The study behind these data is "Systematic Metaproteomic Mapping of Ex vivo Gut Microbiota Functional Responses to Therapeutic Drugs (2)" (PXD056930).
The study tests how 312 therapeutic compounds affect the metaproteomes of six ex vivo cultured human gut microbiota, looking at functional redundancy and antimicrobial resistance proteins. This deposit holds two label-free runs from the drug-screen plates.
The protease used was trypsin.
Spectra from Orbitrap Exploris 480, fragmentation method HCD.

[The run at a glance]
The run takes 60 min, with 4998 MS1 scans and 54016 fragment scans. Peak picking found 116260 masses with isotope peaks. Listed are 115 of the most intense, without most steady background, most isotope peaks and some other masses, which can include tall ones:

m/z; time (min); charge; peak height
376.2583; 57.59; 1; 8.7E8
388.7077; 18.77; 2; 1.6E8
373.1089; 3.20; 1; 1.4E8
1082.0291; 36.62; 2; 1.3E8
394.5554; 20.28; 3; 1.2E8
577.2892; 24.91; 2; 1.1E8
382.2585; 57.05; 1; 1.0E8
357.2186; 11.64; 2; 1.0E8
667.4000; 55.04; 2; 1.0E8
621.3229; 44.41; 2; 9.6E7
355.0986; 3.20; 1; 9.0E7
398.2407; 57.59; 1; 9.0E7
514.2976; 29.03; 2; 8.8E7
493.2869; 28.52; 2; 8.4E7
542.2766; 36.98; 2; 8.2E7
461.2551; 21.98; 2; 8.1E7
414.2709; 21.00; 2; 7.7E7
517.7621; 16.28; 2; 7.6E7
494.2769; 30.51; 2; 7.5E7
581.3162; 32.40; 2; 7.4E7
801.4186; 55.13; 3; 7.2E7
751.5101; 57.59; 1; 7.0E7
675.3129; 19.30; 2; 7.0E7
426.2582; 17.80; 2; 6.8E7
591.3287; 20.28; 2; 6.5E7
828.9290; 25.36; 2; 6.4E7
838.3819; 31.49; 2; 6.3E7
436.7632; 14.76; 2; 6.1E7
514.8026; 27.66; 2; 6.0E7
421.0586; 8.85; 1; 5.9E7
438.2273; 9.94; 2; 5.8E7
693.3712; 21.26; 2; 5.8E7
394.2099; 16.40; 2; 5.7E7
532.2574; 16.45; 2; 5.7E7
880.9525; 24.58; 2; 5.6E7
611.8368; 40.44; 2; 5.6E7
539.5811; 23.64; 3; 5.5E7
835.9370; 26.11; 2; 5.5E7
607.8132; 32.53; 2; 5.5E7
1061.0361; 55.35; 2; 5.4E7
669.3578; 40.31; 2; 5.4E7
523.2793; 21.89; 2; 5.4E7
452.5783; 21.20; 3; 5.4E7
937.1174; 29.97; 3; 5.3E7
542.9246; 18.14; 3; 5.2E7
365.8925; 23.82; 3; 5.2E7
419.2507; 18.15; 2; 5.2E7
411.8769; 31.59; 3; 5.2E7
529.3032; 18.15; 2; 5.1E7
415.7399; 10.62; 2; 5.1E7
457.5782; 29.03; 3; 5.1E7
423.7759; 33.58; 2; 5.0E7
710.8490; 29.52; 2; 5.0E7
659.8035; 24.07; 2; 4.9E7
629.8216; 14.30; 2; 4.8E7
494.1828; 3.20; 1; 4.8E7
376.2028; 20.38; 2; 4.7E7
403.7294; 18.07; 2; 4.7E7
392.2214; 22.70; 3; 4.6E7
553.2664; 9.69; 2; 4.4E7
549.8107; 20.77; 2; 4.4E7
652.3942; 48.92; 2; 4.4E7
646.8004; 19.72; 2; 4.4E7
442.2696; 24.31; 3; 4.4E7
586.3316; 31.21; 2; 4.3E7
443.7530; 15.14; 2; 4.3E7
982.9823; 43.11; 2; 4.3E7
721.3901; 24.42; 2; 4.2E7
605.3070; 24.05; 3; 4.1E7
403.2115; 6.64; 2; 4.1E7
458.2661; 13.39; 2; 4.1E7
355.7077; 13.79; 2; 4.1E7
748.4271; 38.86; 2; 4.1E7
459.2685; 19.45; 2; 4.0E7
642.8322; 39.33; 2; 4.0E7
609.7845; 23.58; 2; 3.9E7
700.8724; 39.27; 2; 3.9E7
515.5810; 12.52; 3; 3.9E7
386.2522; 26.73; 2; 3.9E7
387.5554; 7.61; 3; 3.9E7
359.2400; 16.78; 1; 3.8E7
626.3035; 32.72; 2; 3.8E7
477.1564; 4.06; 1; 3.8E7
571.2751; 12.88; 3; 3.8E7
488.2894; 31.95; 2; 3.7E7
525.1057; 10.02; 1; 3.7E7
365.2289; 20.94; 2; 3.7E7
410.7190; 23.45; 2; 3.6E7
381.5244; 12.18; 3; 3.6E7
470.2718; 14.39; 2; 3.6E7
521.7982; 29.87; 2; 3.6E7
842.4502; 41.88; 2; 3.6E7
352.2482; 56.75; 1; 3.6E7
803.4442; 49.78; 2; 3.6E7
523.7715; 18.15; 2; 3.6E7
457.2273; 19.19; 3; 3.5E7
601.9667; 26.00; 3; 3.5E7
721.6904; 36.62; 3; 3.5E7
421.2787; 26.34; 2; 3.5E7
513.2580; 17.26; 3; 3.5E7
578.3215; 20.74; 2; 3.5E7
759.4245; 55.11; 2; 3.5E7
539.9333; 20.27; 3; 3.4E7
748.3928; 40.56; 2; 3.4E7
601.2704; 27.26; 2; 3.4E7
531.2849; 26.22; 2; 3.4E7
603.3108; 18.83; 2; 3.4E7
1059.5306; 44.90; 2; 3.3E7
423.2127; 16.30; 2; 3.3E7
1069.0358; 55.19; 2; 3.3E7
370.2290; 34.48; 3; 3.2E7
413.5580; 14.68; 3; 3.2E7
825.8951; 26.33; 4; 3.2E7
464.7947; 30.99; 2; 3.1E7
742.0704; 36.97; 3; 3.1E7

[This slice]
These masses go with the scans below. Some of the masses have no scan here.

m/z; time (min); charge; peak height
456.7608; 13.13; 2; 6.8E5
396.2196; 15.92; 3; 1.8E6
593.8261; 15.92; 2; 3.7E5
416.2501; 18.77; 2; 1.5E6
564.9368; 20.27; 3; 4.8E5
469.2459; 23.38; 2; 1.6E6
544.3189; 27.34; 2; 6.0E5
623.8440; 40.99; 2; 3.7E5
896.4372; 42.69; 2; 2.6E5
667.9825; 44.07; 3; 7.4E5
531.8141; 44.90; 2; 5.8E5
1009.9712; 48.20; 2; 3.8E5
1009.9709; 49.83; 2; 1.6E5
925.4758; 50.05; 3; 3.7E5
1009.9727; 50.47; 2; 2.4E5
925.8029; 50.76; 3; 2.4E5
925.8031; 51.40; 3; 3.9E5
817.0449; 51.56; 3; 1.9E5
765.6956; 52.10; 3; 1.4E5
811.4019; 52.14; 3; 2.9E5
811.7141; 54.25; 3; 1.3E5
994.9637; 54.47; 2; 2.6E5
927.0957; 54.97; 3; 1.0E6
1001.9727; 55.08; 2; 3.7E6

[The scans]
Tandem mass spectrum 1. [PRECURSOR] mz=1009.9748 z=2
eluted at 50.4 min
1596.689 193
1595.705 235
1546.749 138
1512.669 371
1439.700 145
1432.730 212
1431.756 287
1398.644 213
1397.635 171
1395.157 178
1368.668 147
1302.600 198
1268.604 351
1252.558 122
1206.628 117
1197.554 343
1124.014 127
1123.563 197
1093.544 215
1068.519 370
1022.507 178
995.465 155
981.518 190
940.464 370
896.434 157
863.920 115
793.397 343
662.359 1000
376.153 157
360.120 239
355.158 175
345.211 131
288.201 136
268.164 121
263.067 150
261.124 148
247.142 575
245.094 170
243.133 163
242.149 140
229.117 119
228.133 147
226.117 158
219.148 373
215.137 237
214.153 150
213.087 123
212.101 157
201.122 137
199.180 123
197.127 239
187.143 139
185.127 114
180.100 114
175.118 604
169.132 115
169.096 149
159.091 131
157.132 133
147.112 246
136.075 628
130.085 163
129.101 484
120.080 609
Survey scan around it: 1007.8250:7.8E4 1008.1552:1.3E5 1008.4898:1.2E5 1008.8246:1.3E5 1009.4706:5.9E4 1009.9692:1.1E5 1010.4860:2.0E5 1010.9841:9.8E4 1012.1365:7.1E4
Possible identities: no reliable match

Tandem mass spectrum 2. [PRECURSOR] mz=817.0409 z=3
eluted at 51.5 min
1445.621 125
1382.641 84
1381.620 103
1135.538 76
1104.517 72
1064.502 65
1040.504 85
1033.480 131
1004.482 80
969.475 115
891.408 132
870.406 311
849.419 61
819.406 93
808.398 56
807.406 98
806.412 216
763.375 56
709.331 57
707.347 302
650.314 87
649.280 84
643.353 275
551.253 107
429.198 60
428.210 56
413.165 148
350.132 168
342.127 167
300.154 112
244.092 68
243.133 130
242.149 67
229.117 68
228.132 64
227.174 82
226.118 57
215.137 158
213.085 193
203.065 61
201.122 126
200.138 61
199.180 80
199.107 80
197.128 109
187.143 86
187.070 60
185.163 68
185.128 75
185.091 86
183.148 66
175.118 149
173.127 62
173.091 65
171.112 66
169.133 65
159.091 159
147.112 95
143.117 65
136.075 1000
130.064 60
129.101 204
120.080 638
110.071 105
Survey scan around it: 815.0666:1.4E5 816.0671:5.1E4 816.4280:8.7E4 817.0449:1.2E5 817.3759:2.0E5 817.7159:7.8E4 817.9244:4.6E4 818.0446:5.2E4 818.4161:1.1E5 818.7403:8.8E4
Possible identities:
1) SDFLGELEIPDEAYYGVQTM[Oxidation]R, 99%
Fragment ions: 175.118: y1 | 551.253: y4 | 650.314: y5 | 707.347: y6 | 870.406: y7 | 1033.480: y8 | 1104.517: y9 | 1445.621: y12 | 203.065: b2 | 350.132: b3 | 649.280: b6 | 891.408: b8 | 1004.482: b9 | 643.353: y6-CH4SO | 806.412: y7-CH4SO | 969.475: y8-CH4SO | 1040.504: y9-CH4SO | 143.117: internal LG-CO | 171.112: internal LG | 185.091: internal PD-CO | 187.070: internal GE | 200.138: internal VQ-CO | 213.085: internal PD | 215.137: internal EL-CO | 228.132: internal VQ | 243.133: internal EL | 300.154: internal LGE | 342.127: internal PDE | 413.165: internal PDEA | 429.198: internal GELE | 120.080: imm F | 136.075: imm Y

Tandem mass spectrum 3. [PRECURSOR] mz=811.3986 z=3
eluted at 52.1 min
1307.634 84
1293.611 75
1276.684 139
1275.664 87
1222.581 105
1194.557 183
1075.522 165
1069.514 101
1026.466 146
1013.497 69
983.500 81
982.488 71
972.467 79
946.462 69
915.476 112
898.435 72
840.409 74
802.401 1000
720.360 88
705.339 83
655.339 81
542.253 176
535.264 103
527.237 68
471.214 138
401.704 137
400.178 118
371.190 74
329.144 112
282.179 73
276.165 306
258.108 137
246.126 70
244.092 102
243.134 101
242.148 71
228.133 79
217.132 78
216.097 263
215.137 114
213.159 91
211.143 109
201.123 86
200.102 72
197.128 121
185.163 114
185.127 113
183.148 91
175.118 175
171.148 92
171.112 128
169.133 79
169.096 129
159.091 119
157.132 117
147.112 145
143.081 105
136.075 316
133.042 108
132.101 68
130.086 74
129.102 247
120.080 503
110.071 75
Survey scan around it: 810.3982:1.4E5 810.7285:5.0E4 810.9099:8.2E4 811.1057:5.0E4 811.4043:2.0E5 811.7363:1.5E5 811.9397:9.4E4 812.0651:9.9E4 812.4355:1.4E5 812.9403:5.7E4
Possible identities:
1) AADAAAAIGEGLQAFC[Carbamidomethyl]IPGSVADTR, 99%
Fragment ions: 175.118: y1 | 276.165: y2 | 705.339: y7 | 802.401: y8 | 401.704: y8²⁺ | 915.476: y9 | 1075.522: y10 | 1222.581: y11 | 1293.611: y12 | 143.081: b2 | 258.108: b3 | 329.144: b4 | 400.178: b5 | 471.214: b6 | 542.253: b7 | 655.339: b8 | 898.435: b11 | 972.467: y19-H2O²⁺ | 157.132: internal AI-CO | 171.112: internal IG | 183.148: internal IP-CO | 185.127: internal AI | 200.102: internal QA | 211.143: internal IP | 242.148: internal LQ | 244.092: internal GEG | 371.190: internal AIGE | 120.080: imm F | 133.042: imm C(cam)

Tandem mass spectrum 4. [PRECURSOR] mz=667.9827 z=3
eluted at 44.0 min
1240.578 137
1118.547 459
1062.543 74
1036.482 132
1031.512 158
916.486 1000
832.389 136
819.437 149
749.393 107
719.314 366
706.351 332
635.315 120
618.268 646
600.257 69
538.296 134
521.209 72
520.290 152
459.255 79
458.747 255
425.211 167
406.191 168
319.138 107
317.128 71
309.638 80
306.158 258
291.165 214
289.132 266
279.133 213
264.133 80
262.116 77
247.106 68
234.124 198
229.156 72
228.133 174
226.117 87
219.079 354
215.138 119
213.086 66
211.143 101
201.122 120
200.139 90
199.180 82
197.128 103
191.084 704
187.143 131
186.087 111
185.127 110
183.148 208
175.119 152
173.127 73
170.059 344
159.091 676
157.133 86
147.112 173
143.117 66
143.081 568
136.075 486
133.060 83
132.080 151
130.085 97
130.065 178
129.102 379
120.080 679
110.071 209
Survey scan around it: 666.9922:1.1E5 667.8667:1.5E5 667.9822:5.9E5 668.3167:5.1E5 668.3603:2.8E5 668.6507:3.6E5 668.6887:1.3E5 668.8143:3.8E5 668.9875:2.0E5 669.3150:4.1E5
Possible identities:
1) WFNADKGFGFITPDDGSK, 90%
Fragment ions: 147.112: y1 | 291.165: y3 | 406.191: y4 | 521.209: y5 | 618.268: y6 | 309.638: y6²⁺ | 719.314: y7 | 832.389: y8 | 1036.482: y10 | 1240.578: y12 | 129.102: y1-H2O | 130.085: y1-NH3 | 600.257: y6-H2O | 306.158: a2 | 262.116: internal GFG | 459.255: internal FITP | 120.080: imm F | 159.091: imm W
Probably mixed in: SMSDPIADMLTR (2+, m/z 668.82): 175.119: y1 | 219.079: b2 | 520.290: y4 | 635.315: y5 | 706.351: y6 | 819.437: y7 | 916.486: y8 | 1031.512: y9 | 1118.547: y10

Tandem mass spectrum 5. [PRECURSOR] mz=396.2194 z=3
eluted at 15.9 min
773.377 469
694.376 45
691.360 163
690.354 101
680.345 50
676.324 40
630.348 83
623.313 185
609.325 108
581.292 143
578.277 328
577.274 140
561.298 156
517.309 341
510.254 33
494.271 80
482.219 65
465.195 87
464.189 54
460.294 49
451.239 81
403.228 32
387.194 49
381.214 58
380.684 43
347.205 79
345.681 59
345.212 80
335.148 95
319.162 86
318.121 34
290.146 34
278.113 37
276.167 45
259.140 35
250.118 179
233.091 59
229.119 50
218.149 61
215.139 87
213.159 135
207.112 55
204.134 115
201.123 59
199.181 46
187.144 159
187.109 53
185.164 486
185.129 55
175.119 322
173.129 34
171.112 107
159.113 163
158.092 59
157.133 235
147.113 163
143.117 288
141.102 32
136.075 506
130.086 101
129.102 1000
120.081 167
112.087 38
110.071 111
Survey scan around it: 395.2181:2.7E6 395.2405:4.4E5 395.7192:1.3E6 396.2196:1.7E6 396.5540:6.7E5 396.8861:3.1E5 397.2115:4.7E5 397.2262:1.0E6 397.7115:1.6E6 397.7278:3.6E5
Possible identities:
1) VSVKPDGTLDR, 99%
Fragment ions: 175.119: y1 | 290.146: y2 | 403.228: y3 | 561.298: y5 | 676.324: y6 | 773.377: y7 | 387.194: y7²⁺ | 451.239: y8²⁺ | 187.109: b2 | 158.092: y1-NH3 | 609.325: b6-NH3 | 159.113: a2 | 112.087: imm R-NH3

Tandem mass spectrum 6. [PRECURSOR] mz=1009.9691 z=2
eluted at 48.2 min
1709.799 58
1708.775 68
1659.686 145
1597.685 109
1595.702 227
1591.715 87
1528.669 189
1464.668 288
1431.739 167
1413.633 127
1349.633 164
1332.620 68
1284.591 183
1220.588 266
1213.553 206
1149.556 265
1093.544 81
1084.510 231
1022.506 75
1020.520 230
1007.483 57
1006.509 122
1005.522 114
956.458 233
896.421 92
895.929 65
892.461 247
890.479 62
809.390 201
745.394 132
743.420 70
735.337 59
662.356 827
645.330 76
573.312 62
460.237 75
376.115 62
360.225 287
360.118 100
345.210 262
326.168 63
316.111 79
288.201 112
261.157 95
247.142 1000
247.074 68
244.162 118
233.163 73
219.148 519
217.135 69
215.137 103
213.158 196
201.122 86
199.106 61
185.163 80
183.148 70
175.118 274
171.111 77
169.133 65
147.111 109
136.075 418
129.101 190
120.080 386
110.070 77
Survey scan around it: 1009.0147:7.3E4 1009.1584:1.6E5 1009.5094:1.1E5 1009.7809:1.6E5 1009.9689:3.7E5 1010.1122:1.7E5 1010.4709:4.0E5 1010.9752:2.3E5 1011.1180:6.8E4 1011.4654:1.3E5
Possible identities: no peptide assigned

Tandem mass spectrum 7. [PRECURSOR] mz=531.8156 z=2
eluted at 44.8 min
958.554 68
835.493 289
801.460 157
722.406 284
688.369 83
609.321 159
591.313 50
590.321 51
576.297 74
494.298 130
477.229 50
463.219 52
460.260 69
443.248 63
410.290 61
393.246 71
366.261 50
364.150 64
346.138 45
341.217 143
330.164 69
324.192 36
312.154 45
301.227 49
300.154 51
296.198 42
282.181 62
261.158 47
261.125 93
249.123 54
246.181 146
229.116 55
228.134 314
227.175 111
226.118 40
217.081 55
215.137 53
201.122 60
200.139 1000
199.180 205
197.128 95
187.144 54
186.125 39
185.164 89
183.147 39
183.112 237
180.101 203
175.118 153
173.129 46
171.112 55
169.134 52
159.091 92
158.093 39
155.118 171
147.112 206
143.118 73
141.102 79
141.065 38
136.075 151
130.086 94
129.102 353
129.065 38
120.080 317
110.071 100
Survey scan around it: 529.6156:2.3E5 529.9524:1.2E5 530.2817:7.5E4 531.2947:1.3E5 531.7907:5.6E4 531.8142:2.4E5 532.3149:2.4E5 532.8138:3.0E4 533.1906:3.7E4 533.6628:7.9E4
Possible identities:
1) NLLIDTFVK, 99%
Fragment ions: 147.112: y1 | 246.181: y2 | 393.246: y3 | 494.298: y4 | 609.321: y5 | 722.406: y6 | 835.493: y7 | 228.134: b2 | 341.217: b3 | 129.102: y1-H2O | 130.086: y1-NH3 | 591.313: y5-H2O | 324.192: b3-NH3 | 200.139: a2 | 199.180: internal LL-CO | 201.122: internal ID-CO | 217.081: internal DT | 227.175: internal LL | 229.116: internal ID | 249.123: internal TF | 312.154: internal IDT-H2O | 330.164: internal IDT | 346.138: internal DTF-H2O | 364.150: internal DTF | 443.248: internal LIDT | 463.219: internal DTFV | 477.229: internal IDTF | 120.080: imm F

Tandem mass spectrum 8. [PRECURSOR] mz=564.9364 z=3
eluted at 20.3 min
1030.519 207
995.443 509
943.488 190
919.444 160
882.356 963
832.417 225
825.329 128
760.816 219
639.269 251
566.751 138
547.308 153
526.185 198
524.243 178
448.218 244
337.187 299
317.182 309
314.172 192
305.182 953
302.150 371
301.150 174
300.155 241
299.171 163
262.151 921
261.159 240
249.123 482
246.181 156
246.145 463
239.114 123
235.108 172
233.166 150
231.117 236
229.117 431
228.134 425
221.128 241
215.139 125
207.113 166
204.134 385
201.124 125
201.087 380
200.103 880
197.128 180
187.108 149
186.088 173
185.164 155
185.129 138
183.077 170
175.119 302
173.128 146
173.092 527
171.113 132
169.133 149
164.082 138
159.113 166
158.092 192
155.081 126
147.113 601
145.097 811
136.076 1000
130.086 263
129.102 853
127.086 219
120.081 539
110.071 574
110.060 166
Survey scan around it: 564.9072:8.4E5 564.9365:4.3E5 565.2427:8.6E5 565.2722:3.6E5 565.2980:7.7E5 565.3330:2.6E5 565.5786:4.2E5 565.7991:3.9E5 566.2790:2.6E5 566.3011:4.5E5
Possible identities: unknown

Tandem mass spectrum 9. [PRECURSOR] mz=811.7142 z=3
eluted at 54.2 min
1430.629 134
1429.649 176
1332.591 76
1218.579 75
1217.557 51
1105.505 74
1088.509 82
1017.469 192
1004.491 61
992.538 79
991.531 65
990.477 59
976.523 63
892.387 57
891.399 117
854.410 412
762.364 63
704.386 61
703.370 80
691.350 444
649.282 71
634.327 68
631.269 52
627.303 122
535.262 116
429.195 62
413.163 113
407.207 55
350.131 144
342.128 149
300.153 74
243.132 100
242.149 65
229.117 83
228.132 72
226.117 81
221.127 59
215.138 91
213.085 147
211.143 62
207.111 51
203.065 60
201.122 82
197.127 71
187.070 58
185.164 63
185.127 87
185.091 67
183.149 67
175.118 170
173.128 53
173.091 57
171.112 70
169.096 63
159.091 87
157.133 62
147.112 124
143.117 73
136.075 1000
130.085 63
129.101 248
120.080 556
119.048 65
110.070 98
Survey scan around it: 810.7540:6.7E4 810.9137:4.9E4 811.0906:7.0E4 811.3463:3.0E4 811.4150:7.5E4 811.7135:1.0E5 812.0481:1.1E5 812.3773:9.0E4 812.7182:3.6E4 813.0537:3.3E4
Against scan 2, the neutral mass is about 15.98 Da lighter. The peaks in common include that scan's b2, b3, b6, b8, b9 and y1. Shifted by that mass: that scan's y4 to 535.262, y5 to 634.327, y7 to 854.410, y12 to 1429.649.
Possible identities:
1) SDFLGELEIPDEAYYGVQTMR, 99%
Fragment ions: 175.118: y1 | 407.207: y3 | 535.262: y4 | 634.327: y5 | 691.350: y6 | 854.410: y7 | 1017.469: y8 | 1088.509: y9 | 1217.557: y10 | 1332.591: y11 | 1429.649: y12 | 203.065: b2 | 350.131: b3 | 649.282: b6 | 762.364: b7 | 891.399: b8 | 1004.491: b9 | 631.269: b6-H2O | 143.117: internal LG-CO | 171.112: internal LG | 183.149: internal IP-CO | 185.091: internal PD-CO | 187.070: internal GE | 211.143: internal IP | 213.085: internal PD | 215.138: internal EL-CO | 228.132: internal VQ | 243.132: internal EL | 300.153: internal LGE | 342.128: internal PDE | 413.163: internal PDEA | 429.195: internal GELE | 120.080: imm F | 136.075: imm Y

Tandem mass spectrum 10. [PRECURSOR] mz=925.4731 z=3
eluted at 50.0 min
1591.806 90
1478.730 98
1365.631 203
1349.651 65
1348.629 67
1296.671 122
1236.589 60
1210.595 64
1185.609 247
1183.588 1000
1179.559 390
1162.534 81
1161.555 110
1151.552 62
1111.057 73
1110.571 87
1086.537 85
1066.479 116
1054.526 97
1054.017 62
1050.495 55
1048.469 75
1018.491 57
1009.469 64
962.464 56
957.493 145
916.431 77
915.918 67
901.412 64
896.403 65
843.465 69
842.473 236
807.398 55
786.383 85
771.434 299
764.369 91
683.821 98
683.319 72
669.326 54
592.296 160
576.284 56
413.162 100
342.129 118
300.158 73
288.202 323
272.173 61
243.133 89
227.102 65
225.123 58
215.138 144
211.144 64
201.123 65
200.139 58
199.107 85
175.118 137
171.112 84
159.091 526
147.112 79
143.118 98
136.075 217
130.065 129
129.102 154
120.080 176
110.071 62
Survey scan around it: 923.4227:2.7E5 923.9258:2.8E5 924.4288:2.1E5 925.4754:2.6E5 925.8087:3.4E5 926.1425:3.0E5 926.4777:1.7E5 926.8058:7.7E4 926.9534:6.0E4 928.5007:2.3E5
Possible identities:
1) ELGISEEHNGIWILPEDAPIGTDIR, 99%
Fragment ions: 175.118: y1 | 288.202: y2 | 771.434: y7 | 842.473: y8 | 957.493: y9 | 1086.537: y10 | 1183.588: y11 | 592.296: y11²⁺ | 1296.671: y12 | 243.133: b2 | 300.158: b3 | 1009.469: b9 | 1066.479: b10 | 1179.559: b11 | 1365.631: b12 | 683.319: b12²⁺ | 1478.730: b13 | 1591.806: b14 | 225.123: b2-H2O | 1048.469: b10-H2O | 1161.555: b11-H2O | 1162.534: b11-NH3 | 1348.629: b12-NH3 | 215.138: a2 | 143.118: internal LG-CO | 171.112: internal LG | 199.107: internal PE-CO | 201.123: internal IS | 211.144: internal LP | 227.102: internal PE | 342.129: internal PED | 413.162: internal PEDA | 110.071: imm H | 159.091: imm W | 683.821: b12²⁺ 13C

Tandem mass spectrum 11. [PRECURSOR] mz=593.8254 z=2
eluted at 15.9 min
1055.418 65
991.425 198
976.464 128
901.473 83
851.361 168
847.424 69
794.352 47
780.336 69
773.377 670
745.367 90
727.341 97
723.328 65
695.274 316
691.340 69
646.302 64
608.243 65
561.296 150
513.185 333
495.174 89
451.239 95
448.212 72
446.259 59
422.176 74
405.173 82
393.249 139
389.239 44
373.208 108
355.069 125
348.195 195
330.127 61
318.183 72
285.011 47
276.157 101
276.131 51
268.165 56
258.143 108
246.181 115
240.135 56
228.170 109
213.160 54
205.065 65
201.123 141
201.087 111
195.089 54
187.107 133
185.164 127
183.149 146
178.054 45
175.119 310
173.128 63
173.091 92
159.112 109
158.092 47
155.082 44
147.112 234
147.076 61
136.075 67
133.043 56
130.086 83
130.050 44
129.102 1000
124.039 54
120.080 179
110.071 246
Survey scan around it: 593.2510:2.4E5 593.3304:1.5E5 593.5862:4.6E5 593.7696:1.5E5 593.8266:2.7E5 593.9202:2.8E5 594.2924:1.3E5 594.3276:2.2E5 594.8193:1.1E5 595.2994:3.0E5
The same neutral mass as scan 5, in a different charge state and at about the same time. Recurring here: scan 5's b2, y1, y5, y7 and y8²⁺.
Possible identities:
1) VSVKPDGTLDR, 99%
Fragment ions: 175.119: y1 | 561.296: y5 | 773.377: y7 | 901.473: y8 | 451.239: y8²⁺ | 187.107: b2 | 158.092: y1-NH3 | 268.165: b3-H2O | 159.112: a2
Probably mixed in: HGASC[Carbamidomethyl]PIGM[Oxidation]GVSC[Carbamidomethyl]SADR (3+, m/z 593.25): 195.089: b2 | 448.212: y4 | 513.185: b5 | 608.243: y5 | 695.274: y6 | 851.361: y8 | 1055.418: y10

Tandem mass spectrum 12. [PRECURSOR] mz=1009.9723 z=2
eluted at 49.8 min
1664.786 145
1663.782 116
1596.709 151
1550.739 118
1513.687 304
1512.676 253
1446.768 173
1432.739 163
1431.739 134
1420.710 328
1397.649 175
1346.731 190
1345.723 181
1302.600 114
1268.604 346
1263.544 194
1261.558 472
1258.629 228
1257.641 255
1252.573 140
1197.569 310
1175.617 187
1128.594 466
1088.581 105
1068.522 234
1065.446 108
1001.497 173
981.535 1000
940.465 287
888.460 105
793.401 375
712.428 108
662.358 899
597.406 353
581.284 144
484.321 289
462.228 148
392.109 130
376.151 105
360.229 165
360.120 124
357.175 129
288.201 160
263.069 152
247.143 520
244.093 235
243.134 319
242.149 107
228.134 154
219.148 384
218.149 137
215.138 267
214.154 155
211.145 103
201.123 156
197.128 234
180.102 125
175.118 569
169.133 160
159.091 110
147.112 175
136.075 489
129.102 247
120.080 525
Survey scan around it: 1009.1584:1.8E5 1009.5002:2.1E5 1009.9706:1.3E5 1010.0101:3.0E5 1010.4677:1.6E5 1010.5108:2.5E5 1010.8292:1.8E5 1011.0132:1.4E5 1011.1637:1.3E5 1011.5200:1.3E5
Possible identities: unidentified

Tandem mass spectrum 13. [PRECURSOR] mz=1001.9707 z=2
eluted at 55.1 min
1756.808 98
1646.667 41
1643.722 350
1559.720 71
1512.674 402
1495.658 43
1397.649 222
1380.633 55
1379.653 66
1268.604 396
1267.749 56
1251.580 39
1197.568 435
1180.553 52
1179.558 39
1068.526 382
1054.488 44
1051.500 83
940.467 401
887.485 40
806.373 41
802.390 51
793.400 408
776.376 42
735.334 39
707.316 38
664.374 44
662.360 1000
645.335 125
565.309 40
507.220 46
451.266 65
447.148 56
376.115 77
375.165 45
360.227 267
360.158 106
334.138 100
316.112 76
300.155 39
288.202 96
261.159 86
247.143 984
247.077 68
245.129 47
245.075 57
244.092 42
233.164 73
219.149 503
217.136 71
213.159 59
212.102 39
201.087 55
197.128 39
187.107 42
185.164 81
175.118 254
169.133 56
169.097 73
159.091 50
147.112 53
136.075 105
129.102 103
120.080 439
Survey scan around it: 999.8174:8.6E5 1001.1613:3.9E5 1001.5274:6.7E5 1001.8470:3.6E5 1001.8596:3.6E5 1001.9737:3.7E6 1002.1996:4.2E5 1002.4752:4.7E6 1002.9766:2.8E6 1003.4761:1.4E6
Possible identities: none found

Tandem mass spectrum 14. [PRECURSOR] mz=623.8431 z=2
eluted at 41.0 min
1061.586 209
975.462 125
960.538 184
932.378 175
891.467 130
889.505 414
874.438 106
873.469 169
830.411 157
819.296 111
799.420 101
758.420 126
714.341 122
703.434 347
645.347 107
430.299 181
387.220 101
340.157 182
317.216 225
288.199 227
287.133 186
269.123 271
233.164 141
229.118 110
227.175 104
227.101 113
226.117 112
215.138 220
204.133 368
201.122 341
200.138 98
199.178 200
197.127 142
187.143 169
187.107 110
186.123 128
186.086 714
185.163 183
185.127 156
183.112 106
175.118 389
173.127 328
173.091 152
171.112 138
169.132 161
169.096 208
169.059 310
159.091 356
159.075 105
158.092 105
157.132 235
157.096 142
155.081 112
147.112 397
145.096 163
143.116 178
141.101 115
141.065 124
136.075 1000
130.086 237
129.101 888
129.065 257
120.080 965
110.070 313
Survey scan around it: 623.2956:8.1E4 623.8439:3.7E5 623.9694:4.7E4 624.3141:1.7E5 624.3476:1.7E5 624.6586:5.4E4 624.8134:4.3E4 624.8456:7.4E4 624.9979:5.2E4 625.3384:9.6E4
Possible identities:
1) GQTAWSSVILGK, 99%
Fragment ions: 147.112: y1 | 204.133: y2 | 317.216: y3 | 430.299: y4 | 703.434: y7 | 889.505: y8 | 960.538: y9 | 1061.586: y10 | 186.086: b2 | 287.133: b3 | 129.101: y1-H2O | 130.086: y1-NH3 | 186.123: y2-H2O | 187.107: y2-NH3 | 169.059: b2-NH3 | 269.123: b3-H2O | 340.157: b4-H2O | 158.092: a2 | 387.220: internal SSVI | 159.091: imm W

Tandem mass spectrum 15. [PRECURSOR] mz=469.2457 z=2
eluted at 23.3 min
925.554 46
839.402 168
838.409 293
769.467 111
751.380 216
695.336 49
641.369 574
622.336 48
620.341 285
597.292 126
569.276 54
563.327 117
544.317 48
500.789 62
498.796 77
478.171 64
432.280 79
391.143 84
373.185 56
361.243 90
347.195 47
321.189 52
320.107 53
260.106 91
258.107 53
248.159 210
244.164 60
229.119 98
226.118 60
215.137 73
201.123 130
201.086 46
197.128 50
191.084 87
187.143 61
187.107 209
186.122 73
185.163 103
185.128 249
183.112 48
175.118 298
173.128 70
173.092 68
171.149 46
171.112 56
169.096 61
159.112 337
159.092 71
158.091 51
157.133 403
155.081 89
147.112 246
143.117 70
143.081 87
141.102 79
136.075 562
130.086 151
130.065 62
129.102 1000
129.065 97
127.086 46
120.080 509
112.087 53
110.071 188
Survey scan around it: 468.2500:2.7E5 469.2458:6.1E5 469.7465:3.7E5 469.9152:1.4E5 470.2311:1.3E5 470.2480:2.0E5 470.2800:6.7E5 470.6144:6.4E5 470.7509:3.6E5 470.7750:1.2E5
Possible identities:
1) VSMGMAITK, 99%
Fragment ions: 147.112: y1 | 248.159: y2 | 361.243: y3 | 432.280: y4 | 620.341: y6 | 751.380: y7 | 838.409: y8 | 187.107: b2 | 129.102: y1-H2O | 130.086: y1-NH3 | 169.096: b2-H2O | 159.112: a2 | 260.106: internal GMA | 320.107: internal MGM | 391.143: internal MGMA

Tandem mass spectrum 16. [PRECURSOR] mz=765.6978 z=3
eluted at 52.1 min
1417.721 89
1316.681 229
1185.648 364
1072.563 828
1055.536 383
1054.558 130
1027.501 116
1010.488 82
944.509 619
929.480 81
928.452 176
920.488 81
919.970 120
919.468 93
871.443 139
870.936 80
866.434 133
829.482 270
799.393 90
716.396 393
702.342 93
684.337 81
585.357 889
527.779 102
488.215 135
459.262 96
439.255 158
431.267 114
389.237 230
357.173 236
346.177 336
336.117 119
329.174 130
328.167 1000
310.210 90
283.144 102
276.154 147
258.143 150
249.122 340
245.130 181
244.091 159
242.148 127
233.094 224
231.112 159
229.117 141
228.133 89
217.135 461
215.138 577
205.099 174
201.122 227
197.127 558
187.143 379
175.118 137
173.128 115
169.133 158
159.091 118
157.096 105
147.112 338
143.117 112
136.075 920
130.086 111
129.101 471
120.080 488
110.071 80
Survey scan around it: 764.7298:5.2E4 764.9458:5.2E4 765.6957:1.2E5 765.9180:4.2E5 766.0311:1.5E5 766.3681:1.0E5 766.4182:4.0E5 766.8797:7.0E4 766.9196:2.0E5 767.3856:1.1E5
Possible identities:
1) EFYDGLNSDVKEVFDAYGVK, 90%
Fragment ions: 147.112: y1 | 799.393: y7 | 1027.501: y9 | 870.936: y16²⁺ | 928.452: y17²⁺ | 129.101: y1-H2O | 130.086: y1-NH3 | 249.122: a2 | 120.080: imm F | 136.075: imm Y | 871.443: y16²⁺ 13C
Probably mixed in: ITMIQDIMPVLEK (2+, m/z 765.92): 215.138: b2 | 276.154: y2 | 346.177: b3 | 389.237: y3 | 459.262: b4 | 585.357: y5 | 702.342: b6 | 716.396: y6 | 829.482: y7 | 944.509: y8 | 1072.563: y9 | 1185.648: y10 | 1316.681: y11

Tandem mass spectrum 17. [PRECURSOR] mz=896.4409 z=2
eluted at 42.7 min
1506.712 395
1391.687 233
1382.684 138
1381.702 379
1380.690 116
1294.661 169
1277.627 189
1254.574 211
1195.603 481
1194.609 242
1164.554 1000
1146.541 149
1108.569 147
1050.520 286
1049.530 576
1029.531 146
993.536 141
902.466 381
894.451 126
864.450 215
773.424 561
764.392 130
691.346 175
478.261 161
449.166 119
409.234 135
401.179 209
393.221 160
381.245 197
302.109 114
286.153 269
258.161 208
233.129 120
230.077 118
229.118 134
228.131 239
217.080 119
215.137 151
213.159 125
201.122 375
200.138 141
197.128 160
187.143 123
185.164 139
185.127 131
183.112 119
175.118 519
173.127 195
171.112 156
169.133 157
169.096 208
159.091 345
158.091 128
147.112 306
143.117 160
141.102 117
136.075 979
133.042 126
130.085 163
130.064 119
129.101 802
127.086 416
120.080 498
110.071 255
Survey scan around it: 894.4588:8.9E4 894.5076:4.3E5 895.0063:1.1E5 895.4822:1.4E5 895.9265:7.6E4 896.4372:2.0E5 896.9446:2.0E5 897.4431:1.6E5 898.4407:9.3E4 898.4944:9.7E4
Possible identities:
1) VWDNIDFEGTAANIAR, 99%
Fragment ions: 175.118: y1 | 773.424: y8 | 902.466: y9 | 1049.530: y10 | 1164.554: y11 | 1277.627: y12 | 1391.687: y13 | 1506.712: y14 | 286.153: b2 | 401.179: b3 | 158.091: y1-NH3 | 1146.541: y11-H2O | 258.161: a2 | 449.166: internal DFEG | 120.080: imm F | 159.091: imm W

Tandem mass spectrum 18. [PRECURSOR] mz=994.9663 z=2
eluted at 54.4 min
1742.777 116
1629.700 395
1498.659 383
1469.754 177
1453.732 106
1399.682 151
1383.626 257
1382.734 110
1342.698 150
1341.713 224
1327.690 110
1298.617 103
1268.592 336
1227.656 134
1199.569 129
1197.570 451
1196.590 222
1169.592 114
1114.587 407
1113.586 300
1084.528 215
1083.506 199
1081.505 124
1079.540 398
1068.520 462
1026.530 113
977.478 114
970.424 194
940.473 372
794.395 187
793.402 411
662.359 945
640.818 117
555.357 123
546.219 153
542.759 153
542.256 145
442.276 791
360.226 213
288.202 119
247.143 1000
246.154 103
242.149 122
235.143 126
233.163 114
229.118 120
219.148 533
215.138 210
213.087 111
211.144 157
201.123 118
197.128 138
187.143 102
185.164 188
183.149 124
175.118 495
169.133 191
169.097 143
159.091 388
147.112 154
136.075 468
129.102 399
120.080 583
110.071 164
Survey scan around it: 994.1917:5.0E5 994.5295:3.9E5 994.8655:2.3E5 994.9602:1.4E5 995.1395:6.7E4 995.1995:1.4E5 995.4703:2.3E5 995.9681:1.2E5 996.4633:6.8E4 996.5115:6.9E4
Possible identities:
1) VFIMDDAEQFMPNYLR, 99%
Fragment ions: 175.118: y1 | 288.202: y2 | 662.359: y5 | 793.402: y6 | 940.473: y7 | 1068.520: y8 | 1197.570: y9 | 1268.592: y10 | 1383.626: y11 | 1498.659: y12 | 1629.700: y13 | 1742.777: y14 | 247.143: b2 | 360.226: b3 | 219.148: a2 | 120.080: imm F | 136.075: imm Y
Probably mixed in: AGNEANRQELLTTLQNLSNDELLPVAR (3+, m/z 993.86): 246.154: y2 | 442.276: y4 | 555.357: y5 | 970.424: b9 | 1083.506: b10 | 1113.586: y10 | 1196.590: b11

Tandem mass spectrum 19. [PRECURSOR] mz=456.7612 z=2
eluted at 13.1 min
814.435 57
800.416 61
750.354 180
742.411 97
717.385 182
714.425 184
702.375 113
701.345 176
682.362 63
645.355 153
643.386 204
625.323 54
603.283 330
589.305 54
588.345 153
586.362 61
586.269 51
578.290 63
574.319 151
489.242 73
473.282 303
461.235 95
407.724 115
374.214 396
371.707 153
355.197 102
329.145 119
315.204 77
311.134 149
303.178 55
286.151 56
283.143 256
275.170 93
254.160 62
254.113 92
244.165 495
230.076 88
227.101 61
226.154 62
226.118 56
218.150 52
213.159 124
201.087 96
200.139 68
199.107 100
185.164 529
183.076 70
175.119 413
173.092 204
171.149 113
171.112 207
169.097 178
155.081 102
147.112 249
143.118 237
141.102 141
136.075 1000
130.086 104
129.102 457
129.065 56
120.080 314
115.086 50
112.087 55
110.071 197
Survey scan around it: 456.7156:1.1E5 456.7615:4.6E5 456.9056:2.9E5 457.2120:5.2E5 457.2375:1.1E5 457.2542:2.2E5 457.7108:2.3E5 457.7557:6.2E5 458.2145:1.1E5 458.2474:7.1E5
Possible identities:
1) VAPAIADGAK, 99%
Fragment ions: 147.112: y1 | 218.150: y2 | 275.170: y3 | 461.235: y5 | 574.319: y6 | 645.355: y7 | 742.411: y8 | 371.707: y8²⁺ | 171.112: b2 | 129.102: y1-H2O | 130.086: y1-NH3 | 200.139: y2-H2O | 143.118: a2

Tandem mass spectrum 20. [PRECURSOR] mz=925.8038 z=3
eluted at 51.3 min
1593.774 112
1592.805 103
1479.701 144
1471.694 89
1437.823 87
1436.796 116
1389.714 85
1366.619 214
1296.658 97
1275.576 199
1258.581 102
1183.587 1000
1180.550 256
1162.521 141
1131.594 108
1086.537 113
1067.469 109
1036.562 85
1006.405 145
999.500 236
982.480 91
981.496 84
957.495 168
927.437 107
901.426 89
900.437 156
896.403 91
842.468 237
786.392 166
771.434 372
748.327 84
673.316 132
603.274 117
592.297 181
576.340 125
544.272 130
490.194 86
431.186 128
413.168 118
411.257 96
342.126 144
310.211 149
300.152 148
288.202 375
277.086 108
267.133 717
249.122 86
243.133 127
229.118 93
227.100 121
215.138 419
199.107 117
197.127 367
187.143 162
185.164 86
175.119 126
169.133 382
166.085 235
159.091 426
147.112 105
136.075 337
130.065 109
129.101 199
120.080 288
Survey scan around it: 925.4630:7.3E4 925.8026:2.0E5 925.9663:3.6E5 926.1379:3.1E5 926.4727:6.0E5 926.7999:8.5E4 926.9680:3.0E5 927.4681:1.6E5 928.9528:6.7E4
Compared with scan 10, this peptide measures about 0.99 Da heavier. Shared peaks include that scan's y2, y7, y8, y9, y10, y11, y11²⁺ and y12. Moved by the same mass: scan 10's b10 to 1067.469, b11 to 1180.550, b12 to 1366.619, b13 to 1479.701, b14 to 1592.805.
Possible identities:
1) ELGISEEHN[Deamidated]GIWILPEDAPIGTDIR, 70%
2) none of these, 30%
Fragment ions: 175.119: y1 | 288.202: y2 | 771.434: y7 | 842.468: y8 | 957.495: y9 | 1086.537: y10 | 1183.587: y11 | 592.297: y11²⁺ | 1296.658: y12 | 243.133: b2 | 300.152: b3 | 1067.469: b10 | 1180.550: b11 | 1366.619: b12 | 1479.701: b13 | 1592.805: b14 | 544.272: y5-NH3 | 1162.521: b11-H2O | 901.426: b16-NH3²⁺ | 215.138: a2 | 199.107: internal PE-CO | 227.100: internal PE | 229.118: internal DI | 342.126: internal PED | 413.168: internal PEDA | 159.091: imm W

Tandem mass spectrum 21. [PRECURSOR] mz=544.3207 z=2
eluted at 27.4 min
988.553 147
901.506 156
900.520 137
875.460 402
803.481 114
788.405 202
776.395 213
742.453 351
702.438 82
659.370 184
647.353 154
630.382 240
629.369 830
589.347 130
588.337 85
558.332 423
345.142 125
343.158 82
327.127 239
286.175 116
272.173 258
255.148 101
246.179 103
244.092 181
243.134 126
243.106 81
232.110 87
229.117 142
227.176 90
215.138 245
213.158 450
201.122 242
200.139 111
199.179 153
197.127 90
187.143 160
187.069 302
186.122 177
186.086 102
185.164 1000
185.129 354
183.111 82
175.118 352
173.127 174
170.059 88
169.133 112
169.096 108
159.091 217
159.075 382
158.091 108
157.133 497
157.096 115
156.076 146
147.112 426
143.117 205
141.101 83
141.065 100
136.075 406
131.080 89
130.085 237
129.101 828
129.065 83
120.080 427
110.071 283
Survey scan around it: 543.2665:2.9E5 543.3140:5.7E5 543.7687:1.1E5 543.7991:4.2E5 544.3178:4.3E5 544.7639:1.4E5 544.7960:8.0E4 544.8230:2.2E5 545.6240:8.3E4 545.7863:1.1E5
Possible identities:
1) VGQTLEVTLK, 99%
Fragment ions: 147.112: y1 | 589.347: y5 | 702.438: y6 | 803.481: y7 | 988.553: y9 | 157.096: b2 | 130.085: y1-NH3 | 286.175: y5-H2O²⁺ | 129.101: a2

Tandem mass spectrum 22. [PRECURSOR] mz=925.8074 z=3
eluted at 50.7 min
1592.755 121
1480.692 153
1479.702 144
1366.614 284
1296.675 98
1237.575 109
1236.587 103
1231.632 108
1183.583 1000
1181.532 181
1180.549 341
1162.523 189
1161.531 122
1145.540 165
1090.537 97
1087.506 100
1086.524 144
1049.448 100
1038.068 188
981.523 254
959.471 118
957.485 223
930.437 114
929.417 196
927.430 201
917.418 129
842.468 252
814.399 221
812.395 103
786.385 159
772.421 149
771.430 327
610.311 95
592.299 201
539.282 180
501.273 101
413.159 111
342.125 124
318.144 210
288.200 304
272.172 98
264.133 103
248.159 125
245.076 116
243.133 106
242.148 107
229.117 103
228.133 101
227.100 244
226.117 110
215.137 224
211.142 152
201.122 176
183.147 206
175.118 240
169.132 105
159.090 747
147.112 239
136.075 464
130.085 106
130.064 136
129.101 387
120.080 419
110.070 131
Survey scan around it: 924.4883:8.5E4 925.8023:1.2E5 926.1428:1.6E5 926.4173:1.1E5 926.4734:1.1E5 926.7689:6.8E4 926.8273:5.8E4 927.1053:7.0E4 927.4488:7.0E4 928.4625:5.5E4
Compared with scan 10, the neutral mass is about 1.00 Da heavier. Recurring here: scan 10's y2, y7, y8, y9, y10, y11, y11²⁺ and y12. Moved by the same mass: scan 10's b11 to 1180.549, b12 to 1366.614, b13 to 1479.702.
Possible identities:
1) ELGISEEHN[Deamidated]GIWILPEDAPIGTDIR, 90%
Fragment ions: 175.118: y1 | 288.200: y2 | 771.430: y7 | 842.468: y8 | 957.485: y9 | 1086.524: y10 | 1183.583: y11 | 592.299: y11²⁺ | 1296.675: y12 | 243.133: b2 | 1180.549: b11 | 1366.614: b12 | 1479.702: b13 | 1592.755: b14 | 1049.448: b10-H2O | 1162.523: b11-H2O | 215.137: a2 | 183.147: internal LP-CO | 201.122: internal IS | 211.142: internal LP | 227.100: internal PE | 229.117: internal DI | 245.076: internal ED | 342.125: internal PED | 110.070: imm H | 159.090: imm W

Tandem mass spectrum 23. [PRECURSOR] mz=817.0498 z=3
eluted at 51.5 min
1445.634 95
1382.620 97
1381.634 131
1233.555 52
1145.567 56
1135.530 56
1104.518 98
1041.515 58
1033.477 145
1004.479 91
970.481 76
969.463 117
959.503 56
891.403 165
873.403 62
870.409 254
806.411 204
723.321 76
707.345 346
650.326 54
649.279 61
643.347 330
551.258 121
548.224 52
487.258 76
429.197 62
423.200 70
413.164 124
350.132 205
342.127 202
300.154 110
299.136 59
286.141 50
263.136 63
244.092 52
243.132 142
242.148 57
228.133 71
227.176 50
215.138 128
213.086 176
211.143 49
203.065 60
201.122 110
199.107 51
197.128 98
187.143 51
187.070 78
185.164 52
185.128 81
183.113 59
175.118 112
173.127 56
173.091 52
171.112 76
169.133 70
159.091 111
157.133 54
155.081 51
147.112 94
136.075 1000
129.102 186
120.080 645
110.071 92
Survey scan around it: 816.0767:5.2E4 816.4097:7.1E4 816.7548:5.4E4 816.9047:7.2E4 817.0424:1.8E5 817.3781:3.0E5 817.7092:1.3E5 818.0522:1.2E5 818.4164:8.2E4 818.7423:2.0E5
The same precursor as scan 2 and at about the same time. Recurring here: that scan's y1, y4, y5, y6, y7, y8, y9 and y12.
Possible identities:
1) SDFLGELEIPDEAYYGVQTM[Oxidation]R, 99%
Fragment ions: 175.118: y1 | 423.200: y3 | 551.258: y4 | 650.326: y5 | 707.345: y6 | 870.409: y7 | 1033.477: y8 | 1104.518: y9 | 1233.555: y10 | 1445.634: y12 | 723.321: y12²⁺ | 203.065: b2 | 350.132: b3 | 649.279: b6 | 891.403: b8 | 1004.479: b9 | 487.258: y4-CH4SO | 643.347: y6-CH4SO | 806.411: y7-CH4SO | 1381.634: y12-CH4SO | 873.403: b8-H2O | 171.112: internal LG | 187.070: internal GE | 211.143: internal IP | 213.086: internal PD | 215.138: internal EL-CO | 228.133: internal VQ | 243.132: internal EL | 300.154: internal LGE | 342.127: internal PDE | 413.164: internal PDEA | 429.197: internal GELE | 120.080: imm F | 136.075: imm Y

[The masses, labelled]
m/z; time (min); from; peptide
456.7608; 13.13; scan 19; VAPAIADGAK
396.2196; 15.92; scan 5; VSVKPDGTLDR
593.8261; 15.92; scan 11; VSVKPDGTLDR
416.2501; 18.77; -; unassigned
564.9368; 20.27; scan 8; unassigned
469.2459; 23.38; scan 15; VSMGMAITK
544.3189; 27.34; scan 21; VGQTLEVTLK
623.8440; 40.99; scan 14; GQTAWSSVILGK
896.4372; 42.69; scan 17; VWDNIDFEGTAANIAR
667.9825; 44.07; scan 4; WFNADKGFGFITPDDGSK
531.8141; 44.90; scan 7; NLLIDTFVK
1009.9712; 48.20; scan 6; unassigned
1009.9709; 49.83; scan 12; unassigned
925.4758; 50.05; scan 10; ELGISEEHNGIWILPEDAPIGTDIR
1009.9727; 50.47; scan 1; unassigned
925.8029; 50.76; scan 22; ELGISEEHN[Deamidated]GIWILPEDAPIGTDIR
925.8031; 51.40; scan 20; ELGISEEHN[Deamidated]GIWILPEDAPIGTDIR (uncertain)
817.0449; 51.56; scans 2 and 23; SDFLGELEIPDEAYYGVQTM[Oxidation]R
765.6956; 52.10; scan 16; EFYDGLNSDVKEVFDAYGVK
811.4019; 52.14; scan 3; AADAAAAIGEGLQAFC[Carbamidomethyl]IPGSVADTR
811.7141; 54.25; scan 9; SDFLGELEIPDEAYYGVQTMR
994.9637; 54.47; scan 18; VFIMDDAEQFMPNYLR
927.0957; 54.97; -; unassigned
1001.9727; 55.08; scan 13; unassigned